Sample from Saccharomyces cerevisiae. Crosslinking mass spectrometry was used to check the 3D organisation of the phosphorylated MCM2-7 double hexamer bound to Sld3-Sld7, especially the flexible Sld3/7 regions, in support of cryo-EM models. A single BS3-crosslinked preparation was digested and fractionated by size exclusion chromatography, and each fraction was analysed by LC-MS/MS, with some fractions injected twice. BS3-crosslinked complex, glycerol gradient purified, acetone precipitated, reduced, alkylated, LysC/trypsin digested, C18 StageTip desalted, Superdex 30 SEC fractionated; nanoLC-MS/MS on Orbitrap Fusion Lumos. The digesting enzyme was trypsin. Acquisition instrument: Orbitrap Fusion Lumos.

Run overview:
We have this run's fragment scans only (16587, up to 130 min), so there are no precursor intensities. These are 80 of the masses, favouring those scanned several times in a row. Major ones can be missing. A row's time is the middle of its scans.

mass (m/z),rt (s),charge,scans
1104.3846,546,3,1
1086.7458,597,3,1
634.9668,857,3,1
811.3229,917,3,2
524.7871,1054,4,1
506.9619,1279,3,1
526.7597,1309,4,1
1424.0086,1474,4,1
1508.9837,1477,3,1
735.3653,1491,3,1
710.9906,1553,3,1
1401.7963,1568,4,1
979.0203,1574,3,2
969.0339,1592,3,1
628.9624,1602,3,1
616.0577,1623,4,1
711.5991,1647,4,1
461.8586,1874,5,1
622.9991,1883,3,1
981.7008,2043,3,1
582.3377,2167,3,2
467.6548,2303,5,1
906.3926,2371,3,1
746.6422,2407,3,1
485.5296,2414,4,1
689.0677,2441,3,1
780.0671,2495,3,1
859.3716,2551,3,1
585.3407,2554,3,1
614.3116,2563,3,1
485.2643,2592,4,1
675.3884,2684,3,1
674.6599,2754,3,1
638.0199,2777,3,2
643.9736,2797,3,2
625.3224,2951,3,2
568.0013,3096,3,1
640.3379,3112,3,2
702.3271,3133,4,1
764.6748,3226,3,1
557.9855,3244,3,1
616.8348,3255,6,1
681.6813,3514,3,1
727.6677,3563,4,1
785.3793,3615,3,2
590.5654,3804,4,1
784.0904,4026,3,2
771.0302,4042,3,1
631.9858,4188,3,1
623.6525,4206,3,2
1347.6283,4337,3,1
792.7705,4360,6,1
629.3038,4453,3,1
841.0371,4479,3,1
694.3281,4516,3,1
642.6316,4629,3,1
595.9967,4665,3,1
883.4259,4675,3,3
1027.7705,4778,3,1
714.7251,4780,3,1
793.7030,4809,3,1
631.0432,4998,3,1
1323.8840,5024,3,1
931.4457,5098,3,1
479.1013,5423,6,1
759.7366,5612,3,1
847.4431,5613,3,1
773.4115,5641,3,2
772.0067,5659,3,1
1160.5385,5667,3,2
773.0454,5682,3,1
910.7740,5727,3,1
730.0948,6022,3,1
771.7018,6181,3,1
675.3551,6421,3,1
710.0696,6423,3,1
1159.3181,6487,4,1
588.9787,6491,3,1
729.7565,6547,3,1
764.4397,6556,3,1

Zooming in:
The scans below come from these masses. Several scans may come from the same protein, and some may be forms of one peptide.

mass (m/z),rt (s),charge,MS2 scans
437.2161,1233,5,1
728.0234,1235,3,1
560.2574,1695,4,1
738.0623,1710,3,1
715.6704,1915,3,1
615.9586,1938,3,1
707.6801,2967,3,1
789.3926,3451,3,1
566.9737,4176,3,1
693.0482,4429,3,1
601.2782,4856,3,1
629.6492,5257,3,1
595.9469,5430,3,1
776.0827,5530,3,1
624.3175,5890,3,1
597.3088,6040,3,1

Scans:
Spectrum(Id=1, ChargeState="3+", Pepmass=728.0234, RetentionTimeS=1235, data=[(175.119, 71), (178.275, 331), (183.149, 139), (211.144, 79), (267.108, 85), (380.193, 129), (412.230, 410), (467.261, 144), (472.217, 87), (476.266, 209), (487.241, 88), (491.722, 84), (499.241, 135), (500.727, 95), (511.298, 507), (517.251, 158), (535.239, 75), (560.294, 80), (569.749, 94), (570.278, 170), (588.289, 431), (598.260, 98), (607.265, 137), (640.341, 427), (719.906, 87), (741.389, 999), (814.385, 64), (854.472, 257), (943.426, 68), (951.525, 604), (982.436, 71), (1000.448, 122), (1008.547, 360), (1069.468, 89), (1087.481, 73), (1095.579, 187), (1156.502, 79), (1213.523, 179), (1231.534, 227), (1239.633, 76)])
Peak annotations: 175.119 y1 +R, 412.230 y4 +GT[Dehydrated]P, 511.298 y5 +V, 640.341 y6 +E, 741.389 y7 +T, 854.472 y8 +L, 951.525 y9 +P, 476.266 y9^2, 1008.547 y10 +G, 1095.579 y11 +S, 1239.633 y13 +GS, 267.108 b2 +EH, 380.193 b3 +L, 517.251 b4 +H, 588.289 b5 +A, 814.385 b7 +PE, 943.426 b8 +E, 472.217 b8^2, 1000.448 b9 +G, 500.727 b9^2, 1087.481 b10 +S, 1231.534 b12 +SG, 467.261 y9-18^2, 499.241 b4-18, 570.278 b5-18, 982.436 b9-18, 491.722 b9-18^2, 1069.468 b10-18, 535.239 b10-18^2, 1156.502 b11-18, 1213.523 b12-18, 607.265 b12-18^2, 560.294 a5, 183.149 int(PL-28), 211.144 int(PL)
Shortlist:
1. EHLHAPEEGSSGPLTEVGT[Dehydrated]PR: fairly confident, 85%
2. another sequence or form: doubtful, 15%
Protein: DNA replication licensing factor MCM3 (MCM3, P24279)

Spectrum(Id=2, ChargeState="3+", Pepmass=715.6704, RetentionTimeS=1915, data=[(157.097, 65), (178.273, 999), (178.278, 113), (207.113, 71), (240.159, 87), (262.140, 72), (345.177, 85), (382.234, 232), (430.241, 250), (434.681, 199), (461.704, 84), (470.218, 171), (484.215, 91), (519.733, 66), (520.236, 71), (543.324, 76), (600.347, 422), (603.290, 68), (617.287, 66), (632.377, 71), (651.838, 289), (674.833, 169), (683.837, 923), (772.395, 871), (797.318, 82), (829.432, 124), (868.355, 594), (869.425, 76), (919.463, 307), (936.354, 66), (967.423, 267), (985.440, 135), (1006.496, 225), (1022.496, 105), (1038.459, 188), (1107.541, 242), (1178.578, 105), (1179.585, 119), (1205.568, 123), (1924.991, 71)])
Peak annotations: 430.241 y4, 543.324 y5 +L, 600.347 y6 +G, 772.395 y8 +GN[Deamidated], 919.463 y9 +F, 1006.496 y10 +S, 1107.541 y11 +T, 1178.578 y12 +A, 868.355 b9, 434.681 b9^2, 967.423 b10 +V, 484.215 b10^2, 1038.459 b11 +A, 519.733 b11^2, 207.113 y4-17^2, 520.236 b11^2+i, 1179.585 y12+i
Shortlist:
1. ASGAHQSNDVATSFGN[Deamidated]GLGPTR: fairly confident, 90%
Protein: DDK kinase regulatory subunit DBF4 (DBF4, P32325)

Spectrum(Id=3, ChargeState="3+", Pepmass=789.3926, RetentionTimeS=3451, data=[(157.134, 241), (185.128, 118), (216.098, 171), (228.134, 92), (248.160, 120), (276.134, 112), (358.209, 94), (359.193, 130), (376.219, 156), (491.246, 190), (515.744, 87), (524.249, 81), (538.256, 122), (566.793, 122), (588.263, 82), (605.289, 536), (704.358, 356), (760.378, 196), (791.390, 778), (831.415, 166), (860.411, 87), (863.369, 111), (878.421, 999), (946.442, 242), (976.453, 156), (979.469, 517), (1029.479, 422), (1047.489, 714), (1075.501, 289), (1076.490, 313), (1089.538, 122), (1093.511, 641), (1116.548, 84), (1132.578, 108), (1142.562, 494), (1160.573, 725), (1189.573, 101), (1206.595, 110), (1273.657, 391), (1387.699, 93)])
Peak annotations: 248.160 y2 +TK, 376.219 y3 +Q, 491.246 y4 +D, 605.289 y5 +N, 704.358 y6 +V, 791.390 y7 +S, 878.421 y8 +S, 979.469 y9 +T, 1093.511 y10 +N, 1206.595 y11 +L, 185.128 b2 +AL, 760.378 b6, 831.415 b7 +A, 946.442 b8 +D, 1047.489 b9 +T, 524.249 b9^2, 1160.573 b10 +L, 1273.657 b11 +L, 1387.699 b12 +N, 358.209 y3-18, 359.193 y3-17, 588.263 y5-17, 860.411 y8-18, 1075.501 y10-18, 1076.490 y10-17, 538.256 y10-18^2, 1189.573 y11-17, 1029.479 b9-18, 1142.562 b10-18, 157.134 a2, 1132.578 a10, 216.098 int(NT), 228.134 int(LN), 276.134 int(FQ)
Shortlist:
1. ALFQYHADTLLNTSSVNDQTK: confident, 99%
Protein: DDK kinase regulatory subunit DBF4 (DBF4, P32325)

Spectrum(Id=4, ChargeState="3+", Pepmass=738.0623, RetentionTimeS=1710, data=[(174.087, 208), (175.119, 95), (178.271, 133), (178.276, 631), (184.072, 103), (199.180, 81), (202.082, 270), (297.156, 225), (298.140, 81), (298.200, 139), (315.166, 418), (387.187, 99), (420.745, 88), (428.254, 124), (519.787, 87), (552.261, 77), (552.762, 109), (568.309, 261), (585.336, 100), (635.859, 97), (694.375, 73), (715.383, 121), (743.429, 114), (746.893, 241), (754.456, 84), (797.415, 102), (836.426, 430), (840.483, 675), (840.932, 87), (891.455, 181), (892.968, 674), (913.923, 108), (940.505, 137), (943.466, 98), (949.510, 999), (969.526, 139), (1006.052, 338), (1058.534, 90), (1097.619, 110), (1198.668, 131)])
Peak annotations: 743.429 y6, 840.483 y7 +P, 420.745 y7^2, 969.526 y8 +E, 1097.619 y9 +K, 1198.668 y10 +T, 836.426 y14^2, 892.968 y15^2 +L, 949.510 y16^2 +L, 1006.052 y17^2 +I, 202.082 b2 +NS, 315.166 b3 +I, 428.254 b4 +L, 387.187 y3-18, 940.505 y16-18^2, 184.072 b2-18, 297.156 b3-18, 298.140 b3-17, 174.087 a2, 694.375 int(PPLKEE)
Shortlist:
1. NSILLNETETKEPPLKEEK: confident, 99%
Protein: DDK kinase regulatory subunit DBF4 (DBF4, P32325)

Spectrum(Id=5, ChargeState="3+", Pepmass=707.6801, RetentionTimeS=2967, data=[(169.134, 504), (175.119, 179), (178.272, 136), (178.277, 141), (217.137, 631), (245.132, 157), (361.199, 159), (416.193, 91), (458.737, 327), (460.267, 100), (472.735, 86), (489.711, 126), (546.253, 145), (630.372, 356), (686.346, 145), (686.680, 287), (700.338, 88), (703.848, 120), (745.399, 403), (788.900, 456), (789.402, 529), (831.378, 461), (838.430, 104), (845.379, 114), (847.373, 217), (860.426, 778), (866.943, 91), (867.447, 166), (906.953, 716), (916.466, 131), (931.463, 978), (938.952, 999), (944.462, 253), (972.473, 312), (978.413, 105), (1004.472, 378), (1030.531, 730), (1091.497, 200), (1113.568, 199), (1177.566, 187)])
Peak annotations: 175.119 y1 +R, 361.199 y2 +W, 460.267 y3 +V, 630.372 y4 +K[Acetyl], 745.399 y5 +D, 860.426 y6 +D, 931.463 y7 +A, 1030.531 y8 +V, 1177.566 y9 +M[Oxidation], 938.952 y15^2, 1004.472 y16^2 +M, 245.132 b2 +IM, 831.378 b7, 416.193 b7^2, 944.462 b8 +L, 472.735 b8^2, 1091.497 b9 +M[Oxidation], 546.253 b9^2, 1113.568 y9-64, 906.953 y15-64^2, 972.473 y16-64^2, 217.137 a2, 916.466 a8, 686.346 parent-64^3, 686.680 parent-64^3+i
Shortlist:
1. IMSDRNNLM[Oxidation]VADDK[Acetyl]VWR: fairly confident, 90%
Protein: DNA replication licensing factor MCM3 (MCM3, P24279)

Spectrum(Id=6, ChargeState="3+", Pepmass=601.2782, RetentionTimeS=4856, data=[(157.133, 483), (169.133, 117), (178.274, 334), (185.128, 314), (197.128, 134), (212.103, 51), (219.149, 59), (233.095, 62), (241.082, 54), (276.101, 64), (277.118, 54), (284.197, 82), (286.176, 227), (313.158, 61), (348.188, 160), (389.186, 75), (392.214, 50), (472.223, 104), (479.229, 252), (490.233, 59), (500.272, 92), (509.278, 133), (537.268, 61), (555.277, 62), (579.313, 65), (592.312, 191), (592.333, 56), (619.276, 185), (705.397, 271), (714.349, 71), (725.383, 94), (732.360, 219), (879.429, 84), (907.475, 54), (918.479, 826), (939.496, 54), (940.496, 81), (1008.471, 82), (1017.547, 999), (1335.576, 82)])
Peak annotations: 286.176 y3 +PVA, 389.186 b3 +LM[Oxidation]Q, 490.233 b4 +T, 619.276 b5 +E, 732.360 b6 +I, 879.429 b7 +F, 1008.471 b8 +E, 197.128 b2-64, 472.223 b4-18, 555.277 b5-64, 714.349 b6-18, 1335.576 b11-18
Shortlist:
1. LM[Oxidation]QTEIFEEESYPVA: confident, 99%
Protein: DNA replication licensing factor MCM3 (MCM3, P24279)

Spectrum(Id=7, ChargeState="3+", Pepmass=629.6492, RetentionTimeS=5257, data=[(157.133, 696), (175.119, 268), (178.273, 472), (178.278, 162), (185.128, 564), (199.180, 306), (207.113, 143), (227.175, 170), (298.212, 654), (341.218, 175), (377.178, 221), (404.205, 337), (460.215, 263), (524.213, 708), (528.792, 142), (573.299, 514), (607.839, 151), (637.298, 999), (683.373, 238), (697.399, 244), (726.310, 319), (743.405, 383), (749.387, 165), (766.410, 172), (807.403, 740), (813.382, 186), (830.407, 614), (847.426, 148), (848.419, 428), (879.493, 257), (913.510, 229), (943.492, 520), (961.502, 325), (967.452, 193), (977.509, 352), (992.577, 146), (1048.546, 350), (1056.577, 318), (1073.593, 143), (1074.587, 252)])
Peak annotations: 175.119 y1 +R, 377.178 y3 +SD, 524.213 y4 +M[Oxidation], 637.298 y5 +I, 807.403 y6 +K[Acetyl], 404.205 y6^2, 977.509 y8 +GL, 1048.546 y9 +A, 726.310 b6, 967.452 b9 +LAG, 460.215 y4-64, 573.299 y5-64, 743.405 y6-64, 913.510 y8-64, 207.113 a2, 341.218 int(GLK[Acetyl])
Shortlist:
1. FSAQEYLAGLK[Acetyl]IM[Oxidation]SDR: fairly confident, 90%
Protein: DNA replication licensing factor MCM3 (MCM3, P24279)

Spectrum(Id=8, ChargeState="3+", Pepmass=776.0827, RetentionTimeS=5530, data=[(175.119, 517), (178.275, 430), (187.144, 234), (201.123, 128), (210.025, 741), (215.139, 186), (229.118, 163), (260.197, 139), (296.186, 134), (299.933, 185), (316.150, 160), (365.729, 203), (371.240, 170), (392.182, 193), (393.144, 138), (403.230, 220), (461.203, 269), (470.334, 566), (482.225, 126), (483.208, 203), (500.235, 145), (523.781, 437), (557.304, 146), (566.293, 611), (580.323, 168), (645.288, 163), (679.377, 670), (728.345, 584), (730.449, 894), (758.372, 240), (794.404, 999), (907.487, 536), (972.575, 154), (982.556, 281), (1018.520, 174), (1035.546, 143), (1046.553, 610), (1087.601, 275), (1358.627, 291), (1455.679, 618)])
Peak annotations: 260.197 y2 +LK, 187.144 y3^2 +I, 470.334 y4 +P, 730.449 y6 +PY, 365.729 y6^2, 972.575 y8 +EL, 1087.601 y9 +D
Shortlist:
1. EWKPQELTNLDELPYPILK: fairly confident, 90%
Protein: DDK kinase regulatory subunit DBF4 (DBF4, P32325)

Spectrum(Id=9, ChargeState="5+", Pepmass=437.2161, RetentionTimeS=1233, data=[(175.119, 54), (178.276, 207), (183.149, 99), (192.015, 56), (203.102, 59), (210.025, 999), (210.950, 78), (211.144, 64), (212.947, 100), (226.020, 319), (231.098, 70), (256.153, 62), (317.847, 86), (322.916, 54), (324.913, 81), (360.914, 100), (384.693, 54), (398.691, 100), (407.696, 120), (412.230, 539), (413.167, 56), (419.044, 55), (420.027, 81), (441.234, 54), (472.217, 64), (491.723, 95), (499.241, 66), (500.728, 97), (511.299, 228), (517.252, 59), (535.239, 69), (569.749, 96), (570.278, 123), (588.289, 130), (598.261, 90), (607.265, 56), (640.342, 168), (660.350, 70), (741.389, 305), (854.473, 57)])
Same neutral mass as scan 1, at another charge and at about the same time. Recurring here: scan 1's b8^2, b9^2, y1, y4, y5, y6, y7 and y8.
Peak annotations: 175.119 y1 +R, 412.230 y4 +GT[Dehydrated]P, 511.299 y5 +V, 256.153 y5^2, 640.342 y6 +E, 741.389 y7 +T, 854.473 y8 +L, 517.252 b4, 588.289 b5 +A, 407.696 b7^2 +PE, 472.217 b8^2 +E, 500.728 b9^2 +G, 499.241 b4-18, 570.278 b5-18, 398.691 b7-18^2, 491.723 b9-18^2, 535.239 b10-18^2, 607.265 b12-18^2, 183.149 int(PL-28), 203.102 int(TE-28), 211.144 int(PL), 231.098 int(TE), 413.167 int(PEEG), 441.234 int(PLTE)
Shortlist:
1. EHLHAPEEGSSGPLTEVGT[Dehydrated]PR: fairly confident, 85%
2. another sequence or form: doubtful, 15%
Protein: DNA replication licensing factor MCM3 (MCM3, P24279)

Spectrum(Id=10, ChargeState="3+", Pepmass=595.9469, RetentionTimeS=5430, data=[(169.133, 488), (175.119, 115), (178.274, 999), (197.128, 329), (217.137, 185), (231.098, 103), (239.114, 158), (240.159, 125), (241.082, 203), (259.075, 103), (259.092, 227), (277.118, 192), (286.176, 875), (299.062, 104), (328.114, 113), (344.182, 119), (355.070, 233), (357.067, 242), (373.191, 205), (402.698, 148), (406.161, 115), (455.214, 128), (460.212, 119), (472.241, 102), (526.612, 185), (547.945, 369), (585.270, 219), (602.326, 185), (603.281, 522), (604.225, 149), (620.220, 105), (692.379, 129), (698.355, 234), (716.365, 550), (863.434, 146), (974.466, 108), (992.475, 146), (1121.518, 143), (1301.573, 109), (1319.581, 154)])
Compared with scan 6, this peptide measures about 15.99 Da lighter. Shared peaks include that scan's y3. Moved by the same mass: that scan's b3 to 373.191, b5 to 603.281, b6 to 716.365, b7 to 863.434, b8 to 992.475.
Peak annotations: 286.176 y3 +PVA, 373.191 b3 +LMQ, 603.281 b5 +TE, 716.365 b6 +I, 863.434 b7 +F, 992.475 b8 +E, 1121.518 b9 +E, 585.270 b5-18, 698.355 b6-18, 974.466 b8-18, 1319.581 b11-18, 217.137 a2, 344.182 int(TEI), 406.161 int(FEE), 472.241 int(QTEI)
Shortlist:
1. LMQTEIFEEESYPVA: confident, 99%
Protein: DNA replication licensing factor MCM3 (MCM3, P24279)

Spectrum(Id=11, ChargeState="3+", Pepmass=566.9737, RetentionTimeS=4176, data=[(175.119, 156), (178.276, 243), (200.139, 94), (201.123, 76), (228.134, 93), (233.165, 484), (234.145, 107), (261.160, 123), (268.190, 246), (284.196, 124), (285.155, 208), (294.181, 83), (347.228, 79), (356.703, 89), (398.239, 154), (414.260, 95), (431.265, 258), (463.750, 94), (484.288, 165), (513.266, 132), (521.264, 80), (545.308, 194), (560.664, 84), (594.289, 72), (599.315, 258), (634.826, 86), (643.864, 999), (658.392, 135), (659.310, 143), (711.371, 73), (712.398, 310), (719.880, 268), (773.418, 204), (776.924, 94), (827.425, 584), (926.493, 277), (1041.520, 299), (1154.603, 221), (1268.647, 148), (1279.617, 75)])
Peak annotations: 234.145 y2 +SK, 347.228 y3 +L, 484.288 y4 +H, 599.315 y5 +D, 712.398 y6 +L, 356.703 y6^2, 827.425 y7 +D, 926.493 y8 +V, 463.750 y8^2, 1041.520 y9 +D, 521.264 y9^2, 1154.603 y10 +L, 1268.647 y11 +N, 634.826 y11^2, 719.880 y12^2 +K[Acetyl], 261.160 b2 +FL, 431.265 b3 +K[Acetyl], 545.308 b4 +N, 658.392 b5 +L, 773.418 b6 +D, 711.371 y12-17^2, 233.165 a2, 200.139 int(NL-28), 201.123 int(LS), 228.134 int(NL), 284.196 int(LK[Acetyl]), 285.155 int(K[Acetyl]N), 398.239 int(LK[Acetyl]N), 513.266 int(K[Acetyl]NLD)
Shortlist:
1. FLK[Acetyl]NLDVDLDHLSK: fairly confident, 90%
Protein: DDK kinase regulatory subunit DBF4 (DBF4, P32325)

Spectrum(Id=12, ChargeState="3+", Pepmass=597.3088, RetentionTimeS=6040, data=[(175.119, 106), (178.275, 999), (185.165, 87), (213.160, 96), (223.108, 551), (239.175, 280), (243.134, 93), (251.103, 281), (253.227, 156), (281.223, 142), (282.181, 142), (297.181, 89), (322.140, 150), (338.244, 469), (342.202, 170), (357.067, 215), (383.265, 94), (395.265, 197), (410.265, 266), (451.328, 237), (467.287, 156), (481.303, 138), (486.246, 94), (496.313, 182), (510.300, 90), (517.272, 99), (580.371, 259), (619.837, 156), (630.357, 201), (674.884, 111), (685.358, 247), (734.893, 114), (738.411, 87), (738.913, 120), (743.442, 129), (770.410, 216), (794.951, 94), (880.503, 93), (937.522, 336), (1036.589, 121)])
Peak annotations: 175.119 y1 +R, 517.272 y5, 630.357 y6 +L, 743.442 y7 +I, 880.503 y8 +H, 937.522 y9 +G, 1036.589 y10 +V, 619.837 y12^2 +AM, 685.358 y13^2 +M, 734.893 y14^2 +V, 770.410 y15^2 +A, 251.103 b2 +SY, 322.140 b3 +A, 223.108 a2
Shortlist:
1. SYAVMAMVGHILGLGDR: confident, 99%
Protein: Serine/threonine-protein kinase MEC1 (MEC1, P38111)

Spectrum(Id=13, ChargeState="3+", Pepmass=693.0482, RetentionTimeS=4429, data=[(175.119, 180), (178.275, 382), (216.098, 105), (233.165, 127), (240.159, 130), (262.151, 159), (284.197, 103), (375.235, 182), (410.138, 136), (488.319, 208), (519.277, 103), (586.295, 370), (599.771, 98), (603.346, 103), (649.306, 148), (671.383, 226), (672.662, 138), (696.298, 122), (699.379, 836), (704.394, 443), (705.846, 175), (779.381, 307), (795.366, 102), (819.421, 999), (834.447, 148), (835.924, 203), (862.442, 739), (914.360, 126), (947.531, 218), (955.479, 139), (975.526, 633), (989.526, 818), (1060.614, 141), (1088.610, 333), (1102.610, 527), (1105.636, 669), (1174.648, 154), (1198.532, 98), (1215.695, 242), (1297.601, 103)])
Peak annotations: 175.119 y1 +R, 262.151 y2 +S, 375.235 y3 +L, 488.319 y4 +I, 603.346 y5 +D, 704.394 y6 +T, 819.421 y7 +D, 989.526 y8 +K[Acetyl], 1102.610 y9 +L, 1215.695 y10 +L, 586.295 b5, 699.379 b6 +I, 862.442 b7 +Y, 975.526 b8 +L, 1088.610 b9 +L, 671.383 a6, 834.447 a7, 947.531 a8, 1060.614 a9, 284.197 int(LK[Acetyl])
Shortlist:
1. RSVENIYLLK[Acetyl]DTDILSR: fairly confident, 90%
Protein: DDK kinase regulatory subunit DBF4 (DBF4, P32325)

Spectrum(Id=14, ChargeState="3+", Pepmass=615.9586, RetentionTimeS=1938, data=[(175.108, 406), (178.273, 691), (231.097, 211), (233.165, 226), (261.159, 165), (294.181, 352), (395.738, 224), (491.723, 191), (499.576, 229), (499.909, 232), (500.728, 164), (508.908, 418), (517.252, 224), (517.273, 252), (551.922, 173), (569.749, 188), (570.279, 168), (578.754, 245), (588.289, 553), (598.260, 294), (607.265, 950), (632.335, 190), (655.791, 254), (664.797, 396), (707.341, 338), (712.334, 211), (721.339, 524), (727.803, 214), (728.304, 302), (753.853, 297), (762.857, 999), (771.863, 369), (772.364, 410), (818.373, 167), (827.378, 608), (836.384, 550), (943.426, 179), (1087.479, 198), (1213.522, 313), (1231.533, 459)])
Against scan 9, the neutral mass is about 336.19 Da lighter. The peaks in common include that scan's b4, b5 and b9^2. Moved by the same mass: that scan's y5 to 175.108 (y2 here).
Peak annotations: 175.108 y2 +VG, 517.252 b4, 588.289 b5 +A, 943.426 b8 +PEE, 500.728 b9^2 +G, 1087.479 b10 +S, 1231.533 b12 +SG, 664.797 b13^2 +P, 721.339 b14^2 +L, 771.863 b15^2 +T, 836.384 b16^2 +E, 570.279 b5-18, 491.723 b9-18^2, 578.754 b11-18^2, 1213.522 b12-18, 607.265 b12-18^2, 655.791 b13-18^2, 712.334 b14-18^2, 762.857 b15-18^2, 827.378 b16-18^2, 231.097 int(TE), 772.364 b15^2+i
Shortlist:
1. EHLHAPEEGSSGPLTEVG: confident, 99%
Protein: DNA replication licensing factor MCM3 (MCM3, P24279)

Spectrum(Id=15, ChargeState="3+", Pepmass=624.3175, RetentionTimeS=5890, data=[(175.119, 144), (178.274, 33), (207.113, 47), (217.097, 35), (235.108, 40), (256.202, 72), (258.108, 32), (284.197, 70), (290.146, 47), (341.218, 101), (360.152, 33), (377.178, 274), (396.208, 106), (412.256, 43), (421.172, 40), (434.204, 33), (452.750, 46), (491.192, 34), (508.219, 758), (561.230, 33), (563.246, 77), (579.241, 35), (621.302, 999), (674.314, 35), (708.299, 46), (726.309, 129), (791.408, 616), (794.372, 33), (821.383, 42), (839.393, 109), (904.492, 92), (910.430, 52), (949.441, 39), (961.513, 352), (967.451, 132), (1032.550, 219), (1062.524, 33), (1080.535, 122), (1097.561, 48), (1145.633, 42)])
Compared with scan 7, this peptide measures about 16.00 Da lighter. Shared peaks include that scan's b6, b9, y1 and y3. Moved by the same mass, divided by the ion's charge: scan 7's y4 to 508.219, y5 to 621.302, y6 to 791.408, y6^2 to 396.208, y8 to 961.513.
Peak annotations: 175.119 y1 +R, 290.146 y2 +D, 377.178 y3 +S, 508.219 y4 +M, 621.302 y5 +I, 791.408 y6 +K[Acetyl], 396.208 y6^2, 904.492 y7 +L, 452.750 y7^2, 961.513 y8 +G, 1032.550 y9 +A, 1145.633 y10 +L, 235.108 b2 +FS, 434.204 b4 +AQ, 563.246 b5 +E, 726.309 b6 +Y, 839.393 b7 +L, 910.430 b8 +A, 967.451 b9 +G, 1080.535 b10 +L, 360.152 y3-17, 491.192 y4-17, 217.097 b2-18, 708.299 b6-18, 821.383 b7-18, 949.441 b9-18, 1062.524 b10-18, 207.113 a2, 256.202 int(LK[Acetyl]-28), 258.108 int(QE), 284.197 int(LK[Acetyl]), 341.218 int(GLK[Acetyl]), 412.256 int(AGLK[Acetyl]), 421.172 int(QEY)
Shortlist:
1. FSAQEYLAGLK[Acetyl]IMSDR: fairly confident, 90%
Protein: DNA replication licensing factor MCM3 (MCM3, P24279)

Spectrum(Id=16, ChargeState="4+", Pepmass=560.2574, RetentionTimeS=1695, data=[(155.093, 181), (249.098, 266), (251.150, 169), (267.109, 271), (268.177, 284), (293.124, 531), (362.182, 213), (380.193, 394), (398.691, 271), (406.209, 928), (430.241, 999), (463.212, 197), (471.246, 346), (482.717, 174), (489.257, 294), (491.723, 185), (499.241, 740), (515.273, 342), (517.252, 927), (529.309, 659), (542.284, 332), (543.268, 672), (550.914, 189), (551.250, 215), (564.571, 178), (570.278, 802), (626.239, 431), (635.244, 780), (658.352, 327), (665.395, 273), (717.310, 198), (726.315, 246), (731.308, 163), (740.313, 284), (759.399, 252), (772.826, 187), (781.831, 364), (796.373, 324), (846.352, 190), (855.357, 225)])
Peak annotations: 430.241 y4, 529.309 y5 +V, 658.352 y6 +E, 759.399 y7 +T, 267.109 b2 +EH, 380.193 b3 +L, 517.252 b4 +H, 635.244 b12^2, 740.313 b14^2 +PL, 855.357 b16^2 +TE, 249.098 b2-18, 362.182 b3-18, 499.241 b4-18, 570.278 b5-18, 796.373 b7-18, 398.691 b7-18^2, 626.239 b12-18^2, 731.308 b14-18^2, 781.831 b15-18^2, 846.352 b16-18^2, 489.257 a4, 251.150 int(HL)
Shortlist:
1. EHLHAPEEGSSGPLTEVGTPR + a calcium ion in place of two protons (+37.947 Da) (site open): tentative, 40%
2. another sequence or form: tentative, 60%
Protein: DNA replication licensing factor MCM3 (MCM3, P24279), if the peptide is right

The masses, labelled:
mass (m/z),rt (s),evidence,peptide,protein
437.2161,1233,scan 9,EHLHAPEEGSSGPLTEVGT[Dehydrated]PR,MCM3
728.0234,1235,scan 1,EHLHAPEEGSSGPLTEVGT[Dehydrated]PR,MCM3
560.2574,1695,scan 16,EHLHAPEEGSSGPLTEVGTPR + a calcium ion in place of two protons (+37.947 Da) (site open) (only a guess),"MCM3, if the peptide is right"
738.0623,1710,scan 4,NSILLNETETKEPPLKEEK,DBF4
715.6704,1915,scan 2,ASGAHQSNDVATSFGN[Deamidated]GLGPTR,DBF4
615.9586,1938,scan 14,EHLHAPEEGSSGPLTEVG,MCM3
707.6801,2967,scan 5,IMSDRNNLM[Oxidation]VADDK[Acetyl]VWR,MCM3
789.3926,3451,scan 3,ALFQYHADTLLNTSSVNDQTK,DBF4
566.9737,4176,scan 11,FLK[Acetyl]NLDVDLDHLSK,DBF4
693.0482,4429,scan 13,RSVENIYLLK[Acetyl]DTDILSR,DBF4
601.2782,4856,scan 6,LM[Oxidation]QTEIFEEESYPVA,MCM3
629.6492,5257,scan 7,FSAQEYLAGLK[Acetyl]IM[Oxidation]SDR,MCM3
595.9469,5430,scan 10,LMQTEIFEEESYPVA,MCM3
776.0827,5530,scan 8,EWKPQELTNLDELPYPILK,DBF4
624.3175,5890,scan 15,FSAQEYLAGLK[Acetyl]IMSDR,MCM3
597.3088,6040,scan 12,SYAVMAMVGHILGLGDR,MEC1

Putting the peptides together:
- Scans 1, 5, 6, 7, 9, 10, 14 and 15: 5 peptides of DNA replication licensing factor MCM3 (MCM3, P24279). These scans cover residues 850-870, 913-927 and 943-970 of its 971 residues. Scan 16 may belong here too.
- Scans 2, 3, 4, 8, 11 and 13: 6 peptides of DDK kinase regulatory subunit DBF4 (DBF4, P32325). These scans cover residues 177-193, 210-223, 282-300, 342-362, 417-435 and 495-516 of its 704 residues.